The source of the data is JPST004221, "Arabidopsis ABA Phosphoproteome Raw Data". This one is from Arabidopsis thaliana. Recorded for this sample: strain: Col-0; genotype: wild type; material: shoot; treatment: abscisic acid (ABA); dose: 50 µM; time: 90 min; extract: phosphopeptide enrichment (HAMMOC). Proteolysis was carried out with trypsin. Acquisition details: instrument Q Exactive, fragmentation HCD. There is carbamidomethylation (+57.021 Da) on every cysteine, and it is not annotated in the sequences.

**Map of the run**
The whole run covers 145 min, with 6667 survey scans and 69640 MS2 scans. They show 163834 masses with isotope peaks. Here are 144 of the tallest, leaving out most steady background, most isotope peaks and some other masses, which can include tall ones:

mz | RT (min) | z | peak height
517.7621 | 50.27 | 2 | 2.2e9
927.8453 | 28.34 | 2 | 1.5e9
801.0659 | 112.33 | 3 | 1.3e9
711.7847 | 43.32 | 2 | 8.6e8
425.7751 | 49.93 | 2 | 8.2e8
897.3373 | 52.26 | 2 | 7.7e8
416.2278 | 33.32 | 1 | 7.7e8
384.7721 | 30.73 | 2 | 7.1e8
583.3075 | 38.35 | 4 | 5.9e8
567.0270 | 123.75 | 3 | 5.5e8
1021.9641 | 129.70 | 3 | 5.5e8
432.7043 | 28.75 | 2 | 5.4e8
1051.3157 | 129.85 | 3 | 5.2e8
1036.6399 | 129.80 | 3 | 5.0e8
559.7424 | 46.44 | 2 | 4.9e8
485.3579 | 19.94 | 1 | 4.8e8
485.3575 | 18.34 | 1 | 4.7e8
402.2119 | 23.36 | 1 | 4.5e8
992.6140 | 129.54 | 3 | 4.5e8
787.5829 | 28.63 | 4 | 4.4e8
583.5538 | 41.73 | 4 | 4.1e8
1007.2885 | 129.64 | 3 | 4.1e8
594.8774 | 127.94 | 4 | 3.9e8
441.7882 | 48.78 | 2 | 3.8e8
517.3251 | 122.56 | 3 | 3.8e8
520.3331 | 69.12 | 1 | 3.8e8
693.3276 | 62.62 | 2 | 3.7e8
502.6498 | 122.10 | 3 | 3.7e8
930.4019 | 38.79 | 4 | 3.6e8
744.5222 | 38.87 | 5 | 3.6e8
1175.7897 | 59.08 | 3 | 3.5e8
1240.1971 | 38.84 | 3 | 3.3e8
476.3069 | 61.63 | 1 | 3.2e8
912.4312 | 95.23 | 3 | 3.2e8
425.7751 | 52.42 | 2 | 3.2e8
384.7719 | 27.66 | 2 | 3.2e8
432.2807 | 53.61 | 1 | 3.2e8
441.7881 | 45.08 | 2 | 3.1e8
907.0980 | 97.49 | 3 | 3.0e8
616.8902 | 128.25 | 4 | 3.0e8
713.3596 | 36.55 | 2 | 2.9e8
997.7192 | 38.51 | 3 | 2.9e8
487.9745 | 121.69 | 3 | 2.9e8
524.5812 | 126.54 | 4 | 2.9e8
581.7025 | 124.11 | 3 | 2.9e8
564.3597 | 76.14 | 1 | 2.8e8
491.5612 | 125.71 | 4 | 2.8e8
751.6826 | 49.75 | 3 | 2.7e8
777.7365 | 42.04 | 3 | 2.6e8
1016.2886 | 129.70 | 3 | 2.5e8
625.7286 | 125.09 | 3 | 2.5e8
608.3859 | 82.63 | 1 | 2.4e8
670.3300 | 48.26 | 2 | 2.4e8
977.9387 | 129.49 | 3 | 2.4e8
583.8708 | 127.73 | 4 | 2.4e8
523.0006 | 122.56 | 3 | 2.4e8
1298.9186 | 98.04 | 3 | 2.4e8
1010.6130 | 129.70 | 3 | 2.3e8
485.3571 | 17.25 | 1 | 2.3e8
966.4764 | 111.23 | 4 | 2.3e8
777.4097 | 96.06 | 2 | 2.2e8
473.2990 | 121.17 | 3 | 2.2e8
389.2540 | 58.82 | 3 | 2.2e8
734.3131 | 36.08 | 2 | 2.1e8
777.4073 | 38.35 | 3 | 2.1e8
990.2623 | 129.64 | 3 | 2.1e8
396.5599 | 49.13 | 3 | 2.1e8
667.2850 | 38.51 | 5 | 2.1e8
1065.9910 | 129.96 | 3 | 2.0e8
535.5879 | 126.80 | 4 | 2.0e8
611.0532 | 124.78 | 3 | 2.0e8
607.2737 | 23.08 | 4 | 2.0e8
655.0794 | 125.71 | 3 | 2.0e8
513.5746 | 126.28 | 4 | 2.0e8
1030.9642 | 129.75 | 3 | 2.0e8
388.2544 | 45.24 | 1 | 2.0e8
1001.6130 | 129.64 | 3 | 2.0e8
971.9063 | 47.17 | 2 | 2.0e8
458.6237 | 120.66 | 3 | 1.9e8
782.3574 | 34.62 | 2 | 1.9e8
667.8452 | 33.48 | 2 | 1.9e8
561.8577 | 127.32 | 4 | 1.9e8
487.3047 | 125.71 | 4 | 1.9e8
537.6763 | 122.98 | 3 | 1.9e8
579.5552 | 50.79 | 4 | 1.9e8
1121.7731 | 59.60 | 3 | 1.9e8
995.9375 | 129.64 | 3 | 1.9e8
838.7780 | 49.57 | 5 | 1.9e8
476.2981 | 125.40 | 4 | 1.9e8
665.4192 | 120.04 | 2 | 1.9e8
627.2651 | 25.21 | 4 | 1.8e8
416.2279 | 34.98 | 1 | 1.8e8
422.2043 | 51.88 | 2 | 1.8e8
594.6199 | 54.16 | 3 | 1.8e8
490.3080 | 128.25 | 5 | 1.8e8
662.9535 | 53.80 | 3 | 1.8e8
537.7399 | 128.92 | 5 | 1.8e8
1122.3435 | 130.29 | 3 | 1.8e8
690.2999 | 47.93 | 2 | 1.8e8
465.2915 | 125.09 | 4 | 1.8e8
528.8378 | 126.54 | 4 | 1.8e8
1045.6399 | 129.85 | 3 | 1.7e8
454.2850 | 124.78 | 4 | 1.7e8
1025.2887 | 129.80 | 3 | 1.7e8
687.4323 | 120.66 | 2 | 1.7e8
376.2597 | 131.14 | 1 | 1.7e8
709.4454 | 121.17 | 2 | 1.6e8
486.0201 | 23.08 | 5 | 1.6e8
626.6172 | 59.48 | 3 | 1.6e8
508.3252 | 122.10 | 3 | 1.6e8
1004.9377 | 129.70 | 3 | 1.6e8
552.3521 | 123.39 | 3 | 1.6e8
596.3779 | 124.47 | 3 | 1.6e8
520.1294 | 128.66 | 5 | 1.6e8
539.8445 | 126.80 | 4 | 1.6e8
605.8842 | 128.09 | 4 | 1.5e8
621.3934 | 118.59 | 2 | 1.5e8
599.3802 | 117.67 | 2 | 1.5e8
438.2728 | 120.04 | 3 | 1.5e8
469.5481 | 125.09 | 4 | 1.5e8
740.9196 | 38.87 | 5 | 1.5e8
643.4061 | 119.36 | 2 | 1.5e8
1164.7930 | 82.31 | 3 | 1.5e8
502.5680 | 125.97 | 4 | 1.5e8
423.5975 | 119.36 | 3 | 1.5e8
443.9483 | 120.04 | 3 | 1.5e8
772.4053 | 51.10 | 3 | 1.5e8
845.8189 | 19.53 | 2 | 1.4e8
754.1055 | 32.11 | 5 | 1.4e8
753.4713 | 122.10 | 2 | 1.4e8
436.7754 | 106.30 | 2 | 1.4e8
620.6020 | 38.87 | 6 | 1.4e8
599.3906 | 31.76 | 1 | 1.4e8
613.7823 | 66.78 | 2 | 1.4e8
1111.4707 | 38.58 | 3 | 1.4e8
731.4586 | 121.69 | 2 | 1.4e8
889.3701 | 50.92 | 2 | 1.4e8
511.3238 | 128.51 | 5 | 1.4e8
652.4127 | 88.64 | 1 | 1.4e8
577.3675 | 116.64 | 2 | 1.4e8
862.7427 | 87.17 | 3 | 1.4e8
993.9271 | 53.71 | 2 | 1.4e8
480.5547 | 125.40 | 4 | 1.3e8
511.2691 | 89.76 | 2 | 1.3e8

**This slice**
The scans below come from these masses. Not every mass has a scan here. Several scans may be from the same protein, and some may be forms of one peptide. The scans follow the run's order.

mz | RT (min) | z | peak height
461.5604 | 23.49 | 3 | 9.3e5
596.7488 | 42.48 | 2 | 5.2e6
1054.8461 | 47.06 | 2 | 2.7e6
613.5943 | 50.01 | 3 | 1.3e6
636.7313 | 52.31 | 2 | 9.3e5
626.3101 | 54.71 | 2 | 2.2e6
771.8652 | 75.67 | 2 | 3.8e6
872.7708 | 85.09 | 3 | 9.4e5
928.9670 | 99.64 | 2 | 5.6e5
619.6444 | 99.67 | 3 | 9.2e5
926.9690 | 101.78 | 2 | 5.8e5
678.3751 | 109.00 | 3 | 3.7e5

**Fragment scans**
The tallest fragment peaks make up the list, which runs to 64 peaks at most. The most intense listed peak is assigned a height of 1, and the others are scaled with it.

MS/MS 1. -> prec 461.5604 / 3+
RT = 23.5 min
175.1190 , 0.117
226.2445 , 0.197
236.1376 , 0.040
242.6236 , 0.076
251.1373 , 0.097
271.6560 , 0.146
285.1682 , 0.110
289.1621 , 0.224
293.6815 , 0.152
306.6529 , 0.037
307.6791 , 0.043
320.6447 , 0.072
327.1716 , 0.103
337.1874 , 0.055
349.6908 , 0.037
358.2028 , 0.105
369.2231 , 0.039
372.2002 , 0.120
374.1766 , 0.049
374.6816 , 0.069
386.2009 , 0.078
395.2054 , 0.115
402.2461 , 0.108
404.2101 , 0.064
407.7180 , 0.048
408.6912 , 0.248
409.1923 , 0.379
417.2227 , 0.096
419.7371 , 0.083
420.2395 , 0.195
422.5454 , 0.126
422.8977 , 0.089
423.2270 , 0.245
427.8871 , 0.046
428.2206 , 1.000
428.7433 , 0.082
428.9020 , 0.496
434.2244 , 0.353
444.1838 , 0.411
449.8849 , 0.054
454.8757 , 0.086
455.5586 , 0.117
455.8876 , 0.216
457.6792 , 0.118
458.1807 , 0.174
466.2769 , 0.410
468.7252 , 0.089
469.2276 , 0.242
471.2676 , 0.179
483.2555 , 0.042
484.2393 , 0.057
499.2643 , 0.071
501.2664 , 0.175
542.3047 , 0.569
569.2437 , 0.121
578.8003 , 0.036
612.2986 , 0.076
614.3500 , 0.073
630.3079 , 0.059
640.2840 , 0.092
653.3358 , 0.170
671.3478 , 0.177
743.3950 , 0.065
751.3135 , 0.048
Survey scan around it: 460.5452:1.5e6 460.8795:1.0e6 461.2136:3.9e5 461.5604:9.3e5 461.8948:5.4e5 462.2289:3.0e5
Peaks accounted for:
- y1, 175.1190
- y4-98^2, 236.1376
- b4-17^2, 242.6236
- b4^2, 251.1373
- y5-98^2, 271.6560
- y2, 289.1621
- b5^2, 307.6791
- y5^2, 320.6447
- b6^2, 372.2002
- y3, 402.2461
- b7^2, 407.7180
- precursor-98^3, 428.9020
- precursor-18^3, 455.5586
- precursor-17^3, 455.8876
- y4-98, 471.2676
- b4-18, 483.2555
- b4-17, 484.2393
- b4, 501.2664
- y5-98, 542.3047
- y4, 569.2437
- y10-98^2, 578.8003
- b5, 614.3500
- y5, 640.2840
- y6-98, 671.3478
- b6, 743.3950
- y6-18, 751.3135
Possible identities:
* KKEDIEAS[+79.9663]INR	99%
From: Proline-rich receptor-like protein kinase PERK15 (PERK15, Q9C821)

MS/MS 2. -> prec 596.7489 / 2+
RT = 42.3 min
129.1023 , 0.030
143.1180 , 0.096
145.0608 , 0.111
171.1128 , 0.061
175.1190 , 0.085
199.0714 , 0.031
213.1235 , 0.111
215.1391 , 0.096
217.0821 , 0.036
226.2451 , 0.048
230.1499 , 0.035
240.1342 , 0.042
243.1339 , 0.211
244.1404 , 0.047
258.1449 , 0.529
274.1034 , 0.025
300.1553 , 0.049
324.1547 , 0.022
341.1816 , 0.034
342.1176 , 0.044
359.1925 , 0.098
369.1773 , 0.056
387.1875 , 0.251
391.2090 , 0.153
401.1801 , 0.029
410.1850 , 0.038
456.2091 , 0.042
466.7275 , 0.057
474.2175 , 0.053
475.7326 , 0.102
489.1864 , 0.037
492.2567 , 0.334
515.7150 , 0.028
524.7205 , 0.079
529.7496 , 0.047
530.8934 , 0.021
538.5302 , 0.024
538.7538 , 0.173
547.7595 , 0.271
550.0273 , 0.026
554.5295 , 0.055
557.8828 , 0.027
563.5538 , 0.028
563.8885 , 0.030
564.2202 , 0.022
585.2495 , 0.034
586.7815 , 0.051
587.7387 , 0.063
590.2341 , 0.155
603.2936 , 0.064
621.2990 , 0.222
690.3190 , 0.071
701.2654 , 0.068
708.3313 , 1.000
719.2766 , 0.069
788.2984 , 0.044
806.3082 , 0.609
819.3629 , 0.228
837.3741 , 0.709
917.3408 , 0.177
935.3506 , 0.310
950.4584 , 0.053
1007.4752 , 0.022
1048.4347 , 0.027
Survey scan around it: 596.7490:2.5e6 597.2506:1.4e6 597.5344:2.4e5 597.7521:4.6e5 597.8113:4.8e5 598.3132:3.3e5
Peaks accounted for:
- int(GL-28), 143.1180
- b2, 145.0608
- int(GL), 171.1128
- y1, 175.1190
- int(ES-18), 199.0714
- int(LE-28), 215.1391
- int(ES), 217.0821
- a3, 230.1499
- b3-18, 240.1342
- int(LE), 243.1339
- y2-98, 244.1404
- b3, 258.1449
- int(GLE), 300.1553
- y2, 342.1176
- a4, 359.1925
- b4-18, 369.1773
- b4, 387.1875
- y3-98, 391.2090
- b5-18, 456.2091
- b5, 474.2175
- y8-98^2, 475.7326
- y3, 489.1864
- y4-98, 492.2567
- y8-18^2, 515.7150
- y8^2, 524.7205
- precursor-98^2, 547.7595
- b6-18, 585.2495
- precursor-18^2, 587.7387
- y4, 590.2341
- y5-98, 621.2990
- y5-18, 701.2654
- y6-98, 708.3313
- y5, 719.2766
- y6-18, 788.2984
- y6, 806.3082
- y7-98, 837.3741
- y7-18, 917.3408
- y7, 935.3506
- y8-98, 950.4584
- y9-98, 1007.4752
- y8, 1048.4347
Possible identities:
* SGLESETFS[+79.9663]R	99%
From: Cellulose synthase A catalytic subunit 5 [UDP-forming] (CESA5, Q8L778)

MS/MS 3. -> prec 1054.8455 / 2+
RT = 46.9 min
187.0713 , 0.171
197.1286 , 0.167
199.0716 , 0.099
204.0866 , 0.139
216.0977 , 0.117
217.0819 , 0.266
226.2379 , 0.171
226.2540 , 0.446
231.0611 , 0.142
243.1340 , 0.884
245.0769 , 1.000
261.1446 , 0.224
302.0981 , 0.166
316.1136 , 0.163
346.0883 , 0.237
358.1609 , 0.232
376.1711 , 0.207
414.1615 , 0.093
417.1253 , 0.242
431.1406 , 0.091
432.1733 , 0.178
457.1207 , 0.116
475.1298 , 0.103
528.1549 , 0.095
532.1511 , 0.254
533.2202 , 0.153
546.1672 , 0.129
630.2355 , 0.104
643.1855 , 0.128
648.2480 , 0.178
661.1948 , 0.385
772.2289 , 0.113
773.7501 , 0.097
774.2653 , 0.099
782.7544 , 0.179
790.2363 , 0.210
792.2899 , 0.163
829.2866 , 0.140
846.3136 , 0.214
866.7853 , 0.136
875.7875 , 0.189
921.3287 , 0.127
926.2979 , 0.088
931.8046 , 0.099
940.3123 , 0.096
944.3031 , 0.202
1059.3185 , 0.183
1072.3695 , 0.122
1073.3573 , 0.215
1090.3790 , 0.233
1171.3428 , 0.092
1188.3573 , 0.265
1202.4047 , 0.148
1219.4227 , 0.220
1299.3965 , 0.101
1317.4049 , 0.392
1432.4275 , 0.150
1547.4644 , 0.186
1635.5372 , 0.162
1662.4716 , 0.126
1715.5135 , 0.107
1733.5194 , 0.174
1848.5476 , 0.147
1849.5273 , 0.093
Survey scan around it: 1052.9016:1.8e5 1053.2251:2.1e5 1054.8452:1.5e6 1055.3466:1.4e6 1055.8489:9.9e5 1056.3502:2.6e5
Peaks accounted for:
- int(DA), 187.0713
- b2-17, 199.0716
- b2, 216.0977
- int(SE), 217.0819
- int(DD), 231.0611
- y2-18, 243.1340
- int(ED), 245.0769
- y2, 261.1446
- int(DDA), 302.0981
- int(ADE), 316.1136
- int(DDD), 346.0883
- y3-18, 358.1609
- y3, 376.1711
- b4-18, 414.1615
- int(DDDA), 417.1253
- int(DADE), 431.1406
- b4, 432.1733
- int(EDDD), 475.1298
- b5, 533.2202
- b6-18, 630.2355
- b6, 648.2480
- y7, 792.2899
- b8-98, 846.3136
- y8, 921.3287
- b9, 1059.3185
- b10-98, 1090.3790
- b10, 1188.3573
- b11-98, 1219.4227
- b11-18, 1299.3965
- b11, 1317.4049
- b12, 1432.4275
- b13, 1547.4644
- b15-98, 1635.5372
- b14, 1662.4716
- b15-18, 1715.5135
- b15, 1733.5194
- b16, 1848.5476
Possible identities:
* QSSETDS[+79.9663]EDEEDDDADEL	99%
From: Uncharacterized protein T8D8.4 (T8D8.4, Q9C8E9)

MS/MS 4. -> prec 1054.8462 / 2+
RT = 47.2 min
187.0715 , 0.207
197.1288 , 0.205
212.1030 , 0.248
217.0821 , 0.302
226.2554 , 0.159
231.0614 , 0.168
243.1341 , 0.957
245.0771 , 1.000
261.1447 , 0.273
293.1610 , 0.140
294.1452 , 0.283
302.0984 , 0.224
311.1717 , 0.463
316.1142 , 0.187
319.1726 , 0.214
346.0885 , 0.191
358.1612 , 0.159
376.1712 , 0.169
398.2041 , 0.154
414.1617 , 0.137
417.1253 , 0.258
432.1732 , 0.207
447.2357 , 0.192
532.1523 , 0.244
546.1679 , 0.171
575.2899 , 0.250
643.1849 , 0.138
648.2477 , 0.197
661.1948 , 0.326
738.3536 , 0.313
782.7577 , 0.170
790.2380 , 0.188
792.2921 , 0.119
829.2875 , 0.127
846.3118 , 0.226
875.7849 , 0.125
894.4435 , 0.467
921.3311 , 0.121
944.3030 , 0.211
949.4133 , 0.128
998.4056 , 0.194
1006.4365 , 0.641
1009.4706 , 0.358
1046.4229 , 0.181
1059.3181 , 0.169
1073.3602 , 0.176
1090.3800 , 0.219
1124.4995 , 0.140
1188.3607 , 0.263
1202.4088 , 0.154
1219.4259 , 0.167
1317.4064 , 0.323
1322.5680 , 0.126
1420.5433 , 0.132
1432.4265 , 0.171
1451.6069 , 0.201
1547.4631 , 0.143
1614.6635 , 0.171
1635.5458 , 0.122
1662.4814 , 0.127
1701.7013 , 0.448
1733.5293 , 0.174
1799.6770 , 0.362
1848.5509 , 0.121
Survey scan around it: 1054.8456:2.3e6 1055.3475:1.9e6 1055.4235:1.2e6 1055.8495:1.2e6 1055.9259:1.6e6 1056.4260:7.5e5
The same precursor as scan 3 and at about the same time. Shared peaks include that scan's b13, b14, b15, b16, y2, y3, y7 and y8.
Peaks accounted for:
- y2-18, 243.1341
- y2, 261.1447
- int(DDA), 302.0984
- int(ADE), 316.1142
- int(DDD), 346.0885
- y3-18, 358.1612
- y3, 376.1712
- b4-18, 414.1617
- int(DDDA), 417.1253
- b4, 432.1732
- b6, 648.2477
- y7, 792.2921
- b8-98, 846.3118
- y8, 921.3311
- b8, 944.3030
- b9, 1059.3181
- b10-98, 1090.3800
- b10, 1188.3607
- b11-98, 1219.4259
- b11, 1317.4064
- b12, 1432.4265
- b13, 1547.4631
- b15-98, 1635.5458
- b14, 1662.4814
- b15, 1733.5293
- b16, 1848.5509
Possible identities:
* QSSETDS[+79.9663]EDEEDDDADEL	95%
From: Uncharacterized protein T8D8.4 (T8D8.4, Q9C8E9)

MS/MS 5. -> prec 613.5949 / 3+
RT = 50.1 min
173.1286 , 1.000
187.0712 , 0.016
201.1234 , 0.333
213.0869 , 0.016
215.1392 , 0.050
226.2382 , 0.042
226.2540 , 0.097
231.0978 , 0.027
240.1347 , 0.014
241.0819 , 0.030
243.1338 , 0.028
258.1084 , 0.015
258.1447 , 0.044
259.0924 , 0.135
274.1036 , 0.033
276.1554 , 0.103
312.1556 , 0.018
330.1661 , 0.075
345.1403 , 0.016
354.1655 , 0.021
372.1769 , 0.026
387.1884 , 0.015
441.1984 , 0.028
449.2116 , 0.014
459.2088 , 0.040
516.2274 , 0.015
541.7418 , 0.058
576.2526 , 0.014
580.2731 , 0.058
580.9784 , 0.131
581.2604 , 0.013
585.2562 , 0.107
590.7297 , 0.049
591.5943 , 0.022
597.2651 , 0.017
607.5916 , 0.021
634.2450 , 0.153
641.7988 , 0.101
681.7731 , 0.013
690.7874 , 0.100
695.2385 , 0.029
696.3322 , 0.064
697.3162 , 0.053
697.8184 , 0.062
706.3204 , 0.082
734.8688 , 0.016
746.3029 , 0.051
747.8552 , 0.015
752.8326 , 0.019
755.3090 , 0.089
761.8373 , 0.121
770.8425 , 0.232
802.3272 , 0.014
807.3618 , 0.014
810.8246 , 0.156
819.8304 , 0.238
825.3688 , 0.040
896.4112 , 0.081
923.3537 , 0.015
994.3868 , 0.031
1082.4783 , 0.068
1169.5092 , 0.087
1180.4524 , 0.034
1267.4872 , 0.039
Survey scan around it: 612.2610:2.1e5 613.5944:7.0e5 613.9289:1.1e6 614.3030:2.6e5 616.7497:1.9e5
Peaks accounted for:
- a2, 173.1286
- int(GE), 187.0712
- b2, 201.1234
- int(LE-28), 215.1392
- int(EE-28), 231.0978
- int(EE-18), 241.0819
- int(LE), 243.1338
- int(GEA), 258.1084
- y2-18, 258.1447
- int(EE), 259.0924
- int(SGE), 274.1036
- y2, 276.1554
- b3-18, 312.1556
- b3, 330.1661
- int(SGEA), 345.1403
- int(LEE-18), 354.1655
- int(LEE), 372.1769
- int(ELSG), 387.1884
- b4-18, 441.1984
- b4, 459.2088
- y10-98^2, 541.7418
- y11-98^2, 585.2562
- y10^2, 590.7297
- y5-98, 597.2651
- precursor-18^3, 607.5916
- y11^2, 634.2450
- y12-98^2, 641.7988
- y12^2, 690.7874
- y5, 695.2385
- y6-98, 696.3322
- y13-98^2, 706.3204
- y13-18^2, 746.3029
- y13^2, 755.3090
- y14-98^2, 770.8425
- y14-18^2, 810.8246
- y14^2, 819.8304
- y7-98, 825.3688
- y8-98, 896.4112
- y7, 923.3537
- y8, 994.3868
- y10-98, 1082.4783
- y11-98, 1169.5092
- y10, 1180.4524
- y11, 1267.4872
Possible identities:
* SLEELSGEAEVS[+79.9663]HDEK	99%
From: Inorganic phosphate transporter 1-1 (PHT1-1, Q8VYM2) (or a close relative)

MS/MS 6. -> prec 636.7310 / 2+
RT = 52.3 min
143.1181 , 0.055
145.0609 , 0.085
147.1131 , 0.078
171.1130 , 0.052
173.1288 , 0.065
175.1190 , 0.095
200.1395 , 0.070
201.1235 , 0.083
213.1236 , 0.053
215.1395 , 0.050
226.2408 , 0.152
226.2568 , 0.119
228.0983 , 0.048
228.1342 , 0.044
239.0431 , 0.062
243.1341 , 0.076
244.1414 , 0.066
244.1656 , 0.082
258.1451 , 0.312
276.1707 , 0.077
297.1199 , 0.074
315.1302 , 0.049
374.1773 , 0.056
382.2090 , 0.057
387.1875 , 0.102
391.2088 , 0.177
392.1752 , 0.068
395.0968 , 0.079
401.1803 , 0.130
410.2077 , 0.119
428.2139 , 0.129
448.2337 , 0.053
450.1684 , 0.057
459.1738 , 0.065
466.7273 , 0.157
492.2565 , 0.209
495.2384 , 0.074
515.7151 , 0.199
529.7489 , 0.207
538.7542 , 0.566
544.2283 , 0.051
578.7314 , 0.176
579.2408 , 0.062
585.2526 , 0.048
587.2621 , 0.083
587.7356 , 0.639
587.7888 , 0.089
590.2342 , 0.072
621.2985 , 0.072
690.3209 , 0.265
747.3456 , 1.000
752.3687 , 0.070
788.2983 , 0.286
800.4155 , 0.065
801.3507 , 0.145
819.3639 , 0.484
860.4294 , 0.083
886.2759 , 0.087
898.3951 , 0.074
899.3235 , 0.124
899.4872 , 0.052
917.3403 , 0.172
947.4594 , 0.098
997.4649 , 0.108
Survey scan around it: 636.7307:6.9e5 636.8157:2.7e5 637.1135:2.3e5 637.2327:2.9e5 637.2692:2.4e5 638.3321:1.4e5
Against scan 2, the neutral mass is about 79.96 Da heavier. The peaks in common include that scan's b2, b3, b4, y1 and y4. Shifted by that mass: scan 2's y6 to 886.2759.
Peaks accounted for:
- b2, 145.0609
- y1, 175.1190
- y2-98, 244.1414
- b3, 258.1451
- b4, 387.1875
- y3-98, 391.2088
- y7-98^2, 459.1738
- y4-98, 492.2565
- y8-98^2, 515.7151
- y9-98^2, 544.2283
- b6-98, 585.2526
- y4, 590.2342
- y5-98, 621.2985
- y6-98, 788.2983
- y6, 886.2759
- y7-98, 917.3403
Possible identities:
* SGLES[+79.9663]ETFS[+79.9663]R	98%
From: Cellulose synthase A catalytic subunit 5 [UDP-forming] (CESA5, Q8L778)

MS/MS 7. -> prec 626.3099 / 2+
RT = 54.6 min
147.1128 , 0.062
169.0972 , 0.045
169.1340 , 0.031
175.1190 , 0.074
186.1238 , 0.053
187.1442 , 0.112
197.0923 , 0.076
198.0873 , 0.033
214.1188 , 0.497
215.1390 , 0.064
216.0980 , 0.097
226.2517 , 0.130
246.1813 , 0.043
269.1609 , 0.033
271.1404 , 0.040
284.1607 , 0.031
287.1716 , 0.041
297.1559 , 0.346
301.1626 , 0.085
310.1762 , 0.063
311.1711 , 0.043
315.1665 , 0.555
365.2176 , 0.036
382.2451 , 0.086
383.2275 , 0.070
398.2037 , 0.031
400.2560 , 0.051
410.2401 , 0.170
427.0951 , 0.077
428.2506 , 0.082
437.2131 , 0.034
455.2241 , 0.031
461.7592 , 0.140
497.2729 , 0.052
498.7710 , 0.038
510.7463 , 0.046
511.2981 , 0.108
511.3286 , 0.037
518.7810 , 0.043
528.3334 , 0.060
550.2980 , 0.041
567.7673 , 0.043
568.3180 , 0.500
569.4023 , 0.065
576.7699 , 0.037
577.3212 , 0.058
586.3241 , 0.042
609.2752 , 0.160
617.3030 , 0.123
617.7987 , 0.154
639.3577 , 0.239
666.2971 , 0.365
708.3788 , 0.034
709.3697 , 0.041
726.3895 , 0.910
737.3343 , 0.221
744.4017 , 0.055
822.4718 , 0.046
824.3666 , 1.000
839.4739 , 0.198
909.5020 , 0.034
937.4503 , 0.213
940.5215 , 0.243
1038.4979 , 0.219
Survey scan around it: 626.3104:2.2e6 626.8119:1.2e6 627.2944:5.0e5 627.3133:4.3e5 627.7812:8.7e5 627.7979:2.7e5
Peaks accounted for:
- y1, 175.1190
- a2, 186.1238
- int(TI-28), 187.1442
- b2-17, 197.0923
- int(NT-18), 198.0873
- b2, 214.1188
- int(TI), 215.1390
- int(NT), 216.0980
- a3, 287.1716
- b3-18, 297.1559
- y3-98, 301.1626
- b3, 315.1665
- a4, 400.2560
- b4-18, 410.2401
- b4, 428.2506
- b5-18, 497.2729
- y10-18^2, 510.7463
- y5-98, 511.2981
- y11-18^2, 567.7673
- y11^2, 576.7699
- precursor-98^2, 577.3212
- b6, 586.3241
- y5, 609.2752
- precursor-18^2, 617.3030
- precursor-17^2, 617.7987
- y7-98, 639.3577
- y6, 666.2971
- y8-98, 726.3895
- y7, 737.3343
- y8, 824.3666
- y9-98, 839.4739
- y9, 937.4503
- y10-98, 940.5215
- y10, 1038.4979
Possible identities:
* VNTISAGPLGS[+79.9663]R	99%
From: Enoyl-[acyl-carrier-protein] reductase [NADH], chloroplastic (MOD1, Q9SLA8)

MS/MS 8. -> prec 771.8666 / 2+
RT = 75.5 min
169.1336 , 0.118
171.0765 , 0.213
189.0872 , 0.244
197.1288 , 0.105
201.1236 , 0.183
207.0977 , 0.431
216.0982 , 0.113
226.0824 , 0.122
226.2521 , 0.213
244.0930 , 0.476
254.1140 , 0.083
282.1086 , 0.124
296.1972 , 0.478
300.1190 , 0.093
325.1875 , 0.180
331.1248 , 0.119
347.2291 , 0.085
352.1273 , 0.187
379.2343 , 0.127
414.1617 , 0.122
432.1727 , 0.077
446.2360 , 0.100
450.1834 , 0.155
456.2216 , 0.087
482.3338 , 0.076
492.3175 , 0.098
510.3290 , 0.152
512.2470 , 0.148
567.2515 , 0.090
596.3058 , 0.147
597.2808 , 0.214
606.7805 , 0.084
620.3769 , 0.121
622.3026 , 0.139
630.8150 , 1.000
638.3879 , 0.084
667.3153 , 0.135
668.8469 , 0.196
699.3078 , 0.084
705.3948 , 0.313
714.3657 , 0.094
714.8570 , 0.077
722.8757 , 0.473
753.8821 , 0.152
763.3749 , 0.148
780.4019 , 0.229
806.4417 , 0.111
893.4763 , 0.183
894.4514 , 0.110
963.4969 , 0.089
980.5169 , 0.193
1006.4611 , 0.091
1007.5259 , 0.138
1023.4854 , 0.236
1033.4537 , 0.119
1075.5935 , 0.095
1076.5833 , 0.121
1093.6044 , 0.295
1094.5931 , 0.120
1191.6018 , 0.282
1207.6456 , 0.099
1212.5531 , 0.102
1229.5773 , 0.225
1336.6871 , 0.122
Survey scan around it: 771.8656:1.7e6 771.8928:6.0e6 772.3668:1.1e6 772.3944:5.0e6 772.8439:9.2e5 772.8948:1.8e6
Peaks accounted for:
- y3, 347.2291
- b3, 352.1273
- y11^2, 596.3058
- y12-98^2, 630.8150
- y6, 705.3948
- precursor-98^2, 722.8757
- y7, 806.4417
- y8, 893.4763
- y9, 1007.5259
- y11, 1191.6018
Possible identities:
* ALS[+79.9663]PSNSTPNFSLK	99%
From: Chromatin-remodeling ATPase INO80 (INO80, Q8RXS6)
Another precursor seems to contribute: LSLPVQNNNINEST (2+), giving b2 201.1236, y2 207.0977, y4 450.1834, b5 510.3290, b6 638.3879, b9 980.5169, y9 1033.4537, b10 1093.6044, b11 1207.6456, y11 1229.5773, b12 1336.6871

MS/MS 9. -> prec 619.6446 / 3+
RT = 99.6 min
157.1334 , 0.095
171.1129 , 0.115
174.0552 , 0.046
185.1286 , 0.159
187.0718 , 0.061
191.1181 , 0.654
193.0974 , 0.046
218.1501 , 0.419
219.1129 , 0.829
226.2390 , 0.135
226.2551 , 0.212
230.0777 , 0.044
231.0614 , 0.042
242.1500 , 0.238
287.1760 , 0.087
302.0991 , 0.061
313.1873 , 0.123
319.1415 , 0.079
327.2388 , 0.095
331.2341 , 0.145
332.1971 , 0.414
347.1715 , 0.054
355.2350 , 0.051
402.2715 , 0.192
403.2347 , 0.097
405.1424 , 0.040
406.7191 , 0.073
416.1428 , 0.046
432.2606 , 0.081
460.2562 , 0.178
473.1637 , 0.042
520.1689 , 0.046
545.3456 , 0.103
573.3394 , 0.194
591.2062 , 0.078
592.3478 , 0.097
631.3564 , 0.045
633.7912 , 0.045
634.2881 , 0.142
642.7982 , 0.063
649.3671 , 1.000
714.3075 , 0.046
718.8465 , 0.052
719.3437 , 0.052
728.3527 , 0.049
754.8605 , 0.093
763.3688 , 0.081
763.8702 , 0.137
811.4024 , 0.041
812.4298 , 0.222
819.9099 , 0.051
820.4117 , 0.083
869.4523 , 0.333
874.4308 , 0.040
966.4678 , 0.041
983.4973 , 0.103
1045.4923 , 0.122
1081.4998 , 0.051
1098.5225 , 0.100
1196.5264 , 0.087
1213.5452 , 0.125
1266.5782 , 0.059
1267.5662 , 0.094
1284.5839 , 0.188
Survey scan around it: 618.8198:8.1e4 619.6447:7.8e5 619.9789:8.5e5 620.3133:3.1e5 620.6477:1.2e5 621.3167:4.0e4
Peaks accounted for:
- int(IA-28), 157.1334
- int(GI), 171.1129
- int(IA), 185.1286
- int(AD), 187.0718
- a2, 191.1181
- y2, 218.1501
- b2, 219.1129
- int(DN), 230.0777
- int(DD), 231.0614
- int(IAG), 242.1500
- int(ADD), 302.0991
- int(AGIA), 313.1873
- int(GW[+3.9949]A), 319.1415
- y3, 331.2341
- b3, 332.1971
- int(IAGI), 355.2350
- y4, 402.2715
- b4, 403.2347
- y7^2, 406.7191
- int(ADDN), 416.1428
- a5, 432.2606
- b5, 460.2562
- a6, 545.3456
- b6, 573.3394
- y5, 592.3478
- y12-18^2, 633.7912
- y12-17^2, 634.2881
- y12^2, 642.7982
- y6, 649.3671
- y14-18^2, 718.8465
- y14-18^2 13C, 719.3437
- y15-17^2, 754.8605
- y15^2, 763.3688
- y15^2 13C, 763.8702
- y16-17^2, 811.4024
- y7, 812.4298
- y16^2, 819.9099
- y16^2 13C, 820.4117
- y8, 869.4523
- b9, 874.4308
- y9-17, 966.4678
- y9, 983.4973
- b11, 1045.4923
- y10-17, 1081.4998
- y10, 1098.5225
- y11-17, 1196.5264
- y11, 1213.5452
- y12-18, 1266.5782
- y12-17, 1267.5662
- y12, 1284.5839
Possible identities:
* AFIAGIADDNGYGW[+3.9949]AIAK	90%
From: Enoyl-[acyl-carrier-protein] reductase [NADH], chloroplastic (MOD1, Q9SLA8)

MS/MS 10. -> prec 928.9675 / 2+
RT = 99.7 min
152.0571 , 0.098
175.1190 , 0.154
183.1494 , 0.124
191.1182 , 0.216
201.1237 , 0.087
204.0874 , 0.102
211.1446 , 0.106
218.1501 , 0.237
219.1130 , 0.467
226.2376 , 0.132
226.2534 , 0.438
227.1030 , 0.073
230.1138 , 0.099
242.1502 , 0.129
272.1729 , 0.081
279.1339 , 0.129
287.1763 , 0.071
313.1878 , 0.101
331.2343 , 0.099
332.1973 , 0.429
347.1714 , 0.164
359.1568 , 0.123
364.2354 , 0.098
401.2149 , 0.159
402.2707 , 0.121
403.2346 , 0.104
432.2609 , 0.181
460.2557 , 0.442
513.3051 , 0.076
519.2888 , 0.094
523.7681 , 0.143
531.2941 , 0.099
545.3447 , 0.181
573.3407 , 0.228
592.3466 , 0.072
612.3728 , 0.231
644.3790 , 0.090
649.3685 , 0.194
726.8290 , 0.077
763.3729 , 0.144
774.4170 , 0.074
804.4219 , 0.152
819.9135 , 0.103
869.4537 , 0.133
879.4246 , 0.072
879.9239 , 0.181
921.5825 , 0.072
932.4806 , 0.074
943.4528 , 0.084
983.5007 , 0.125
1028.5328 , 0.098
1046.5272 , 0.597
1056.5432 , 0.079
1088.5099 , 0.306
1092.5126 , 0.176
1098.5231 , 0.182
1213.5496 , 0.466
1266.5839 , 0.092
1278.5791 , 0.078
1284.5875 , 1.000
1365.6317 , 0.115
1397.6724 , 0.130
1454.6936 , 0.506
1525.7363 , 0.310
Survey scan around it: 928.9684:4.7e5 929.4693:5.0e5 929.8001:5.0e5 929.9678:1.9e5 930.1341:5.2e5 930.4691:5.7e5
Same neutral mass as scan 9, at another charge and at about the same time. Recurring here: scan 9's y6, y8, y9, y10, y11, y12, y15^2 and y16^2.
Peaks accounted for:
- a2, 191.1182
- y2-17, 201.1237
- y2, 218.1501
- b2, 219.1130
- int(IAG), 242.1502
- int(AGIA), 313.1878
- y3, 331.2343
- b3, 332.1973
- y4, 402.2707
- b4, 403.2346
- a5, 432.2609
- b5, 460.2557
- a6, 545.3447
- b6, 573.3407
- y5, 592.3466
- b7, 644.3790
- y6, 649.3685
- y15^2, 763.3729
- y16^2, 819.9135
- y8, 869.4537
- y9, 983.5007
- y10, 1098.5231
- y11, 1213.5496
- y12-18, 1266.5839
- y12, 1284.5875
- y13, 1397.6724
- y14, 1454.6936
- y15, 1525.7363
Possible identities:
* AFIAGIADDNGYGW[+3.9949]AIAK	90%
From: Enoyl-[acyl-carrier-protein] reductase [NADH], chloroplastic (MOD1, Q9SLA8)

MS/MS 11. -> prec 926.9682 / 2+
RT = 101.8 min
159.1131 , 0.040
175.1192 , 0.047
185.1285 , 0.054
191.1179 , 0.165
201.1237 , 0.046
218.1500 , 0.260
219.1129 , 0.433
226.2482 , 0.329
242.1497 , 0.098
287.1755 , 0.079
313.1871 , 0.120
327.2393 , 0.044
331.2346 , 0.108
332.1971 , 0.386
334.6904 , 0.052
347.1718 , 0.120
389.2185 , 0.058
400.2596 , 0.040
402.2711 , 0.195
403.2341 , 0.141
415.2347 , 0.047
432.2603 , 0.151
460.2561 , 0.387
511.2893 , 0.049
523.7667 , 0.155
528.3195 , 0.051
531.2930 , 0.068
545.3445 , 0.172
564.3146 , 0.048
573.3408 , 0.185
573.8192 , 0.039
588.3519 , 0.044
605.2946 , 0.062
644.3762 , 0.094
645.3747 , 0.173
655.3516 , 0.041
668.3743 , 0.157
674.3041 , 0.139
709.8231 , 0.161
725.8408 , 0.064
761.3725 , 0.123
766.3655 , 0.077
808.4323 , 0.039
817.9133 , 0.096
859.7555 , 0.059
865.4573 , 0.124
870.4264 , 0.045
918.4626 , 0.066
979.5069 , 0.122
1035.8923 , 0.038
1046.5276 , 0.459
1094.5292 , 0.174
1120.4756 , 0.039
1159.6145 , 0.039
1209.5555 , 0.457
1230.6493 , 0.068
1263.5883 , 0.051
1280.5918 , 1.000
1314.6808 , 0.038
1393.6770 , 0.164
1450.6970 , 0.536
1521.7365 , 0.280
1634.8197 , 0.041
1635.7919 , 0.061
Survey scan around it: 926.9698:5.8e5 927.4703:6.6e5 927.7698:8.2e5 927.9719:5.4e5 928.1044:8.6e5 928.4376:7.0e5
Compared with scan 9, the neutral mass is about 3.99 Da lighter. Recurring here: scan 9's b2, b3, b4, b5, b6, y2, y3 and y4. Moved by the same mass: that scan's y5 to 588.3519, y6 to 645.3747, y7 to 808.4323, y8 to 865.4573, y9 to 979.5069.
Peaks accounted for:
- int(IA), 185.1285
- a2, 191.1179
- y2-17, 201.1237
- y2, 218.1500
- b2, 219.1129
- int(IAG), 242.1497
- int(AGIA), 313.1871
- y3, 331.2346
- b3, 332.1971
- int(FIAG), 389.2185
- y4, 402.2711
- b4, 403.2341
- a5, 432.2603
- b5, 460.2561
- a6, 545.3445
- b6, 573.3408
- y5, 588.3519
- b7, 644.3762
- y6, 645.3747
- y15^2, 761.3725
- y7, 808.4323
- y16^2, 817.9133
- y8, 865.4573
- y9, 979.5069
- y10, 1094.5292
- y11, 1209.5555
- y12, 1280.5918
- y13, 1393.6770
- y14, 1450.6970
- y15, 1521.7365
- y16, 1634.8197
- b16, 1635.7919
Possible identities:
* AFIAGIADDNGYGWAIAK	99%
From: Enoyl-[acyl-carrier-protein] reductase [NADH], chloroplastic (MOD1, Q9SLA8)

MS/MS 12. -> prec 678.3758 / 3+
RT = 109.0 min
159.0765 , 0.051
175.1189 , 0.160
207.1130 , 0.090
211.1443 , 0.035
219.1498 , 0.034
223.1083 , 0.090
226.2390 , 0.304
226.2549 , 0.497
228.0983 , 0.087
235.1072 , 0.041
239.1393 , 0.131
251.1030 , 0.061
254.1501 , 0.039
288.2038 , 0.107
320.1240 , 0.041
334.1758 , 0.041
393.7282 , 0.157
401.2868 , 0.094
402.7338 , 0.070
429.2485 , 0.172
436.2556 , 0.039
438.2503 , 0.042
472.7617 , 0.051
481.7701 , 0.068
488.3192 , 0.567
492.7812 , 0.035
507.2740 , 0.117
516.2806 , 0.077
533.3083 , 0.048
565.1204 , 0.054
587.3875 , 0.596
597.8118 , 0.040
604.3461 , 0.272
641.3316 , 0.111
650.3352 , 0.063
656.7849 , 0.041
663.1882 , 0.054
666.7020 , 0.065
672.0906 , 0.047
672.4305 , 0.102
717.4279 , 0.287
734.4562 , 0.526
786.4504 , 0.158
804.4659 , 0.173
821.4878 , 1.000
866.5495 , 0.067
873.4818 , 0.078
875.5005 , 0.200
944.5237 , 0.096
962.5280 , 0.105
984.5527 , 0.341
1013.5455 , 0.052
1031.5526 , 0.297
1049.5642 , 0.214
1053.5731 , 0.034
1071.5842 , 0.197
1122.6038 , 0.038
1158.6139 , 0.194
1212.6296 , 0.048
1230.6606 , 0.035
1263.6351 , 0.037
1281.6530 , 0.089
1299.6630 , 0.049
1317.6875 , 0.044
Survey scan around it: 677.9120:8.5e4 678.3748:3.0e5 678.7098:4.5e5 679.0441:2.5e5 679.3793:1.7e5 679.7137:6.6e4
Peaks accounted for:
- int(SA), 159.0765
- y1, 175.1189
- int(SF-28), 207.1130
- int(SY-28), 223.1083
- int(SF), 235.1072
- int(SY), 251.1030
- y2, 288.2038
- int(GYL), 334.1758
- b8-18^2, 393.7282
- y3, 401.2868
- b8^2, 402.7338
- b9-18^2, 429.2485
- b9^2, 438.2503
- b10-18^2, 472.7617
- b10^2, 481.7701
- y4, 488.3192
- y8^2, 492.7812
- b5-17, 516.2806
- b5, 533.3083
- y5, 587.3875
- b12-18^2, 597.8118
- b6, 604.3461
- b13-18^2, 641.3316
- b13^2, 650.3352
- b7, 717.4279
- y6, 734.4562
- b8-18, 786.4504
- b8, 804.4659
- y7, 821.4878
- b9, 875.5005
- b10-18, 944.5237
- b10, 962.5280
- y8, 984.5527
- b11-18, 1031.5526
- b11, 1049.5642
- y9-18, 1053.5731
- y9, 1071.5842
- y10, 1158.6139
- b12, 1212.6296
- b13-18, 1281.6530
- b13, 1299.6630
Possible identities:
* KGYLAAISASSYSFVSLLR	99%
From: Enoyl-[acyl-carrier-protein] reductase [NADH], chloroplastic (MOD1, Q9SLA8)

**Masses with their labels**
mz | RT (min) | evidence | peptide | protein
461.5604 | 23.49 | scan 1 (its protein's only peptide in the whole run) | KKEDIEAS[+79.9663]INR | PERK15 (rests on one peptide)
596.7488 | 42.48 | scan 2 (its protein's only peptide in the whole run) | SGLESETFS[+79.9663]R | CESA5 (rests on one peptide)
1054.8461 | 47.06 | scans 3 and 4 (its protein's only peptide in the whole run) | QSSETDS[+79.9663]EDEEDDDADEL | T8D8.4 (rests on one peptide)
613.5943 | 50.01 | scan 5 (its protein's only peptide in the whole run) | SLEELSGEAEVS[+79.9663]HDEK | PHT1-1 (or a close relative) (rests on one peptide)
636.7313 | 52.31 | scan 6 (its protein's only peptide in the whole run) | SGLES[+79.9663]ETFS[+79.9663]R | CESA5 (rests on one peptide)
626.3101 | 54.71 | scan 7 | VNTISAGPLGS[+79.9663]R | MOD1
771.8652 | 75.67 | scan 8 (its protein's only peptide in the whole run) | ALS[+79.9663]PSNSTPNFSLK | INO80 (rests on one peptide)
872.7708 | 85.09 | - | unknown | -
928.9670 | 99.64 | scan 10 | AFIAGIADDNGYGW[+3.9949]AIAK | MOD1
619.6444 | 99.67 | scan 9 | AFIAGIADDNGYGW[+3.9949]AIAK | MOD1
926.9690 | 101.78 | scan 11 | AFIAGIADDNGYGWAIAK | MOD1
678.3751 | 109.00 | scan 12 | KGYLAAISASSYSFVSLLR | MOD1

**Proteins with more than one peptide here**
- Scans 7, 9, 10, 11 and 12: 3 peptides of Enoyl-[acyl-carrier-protein] reductase [NADH], chloroplastic (MOD1, Q9SLA8). These scans cover residues 97-114, 229-247 and 304-315 of its 390 residues.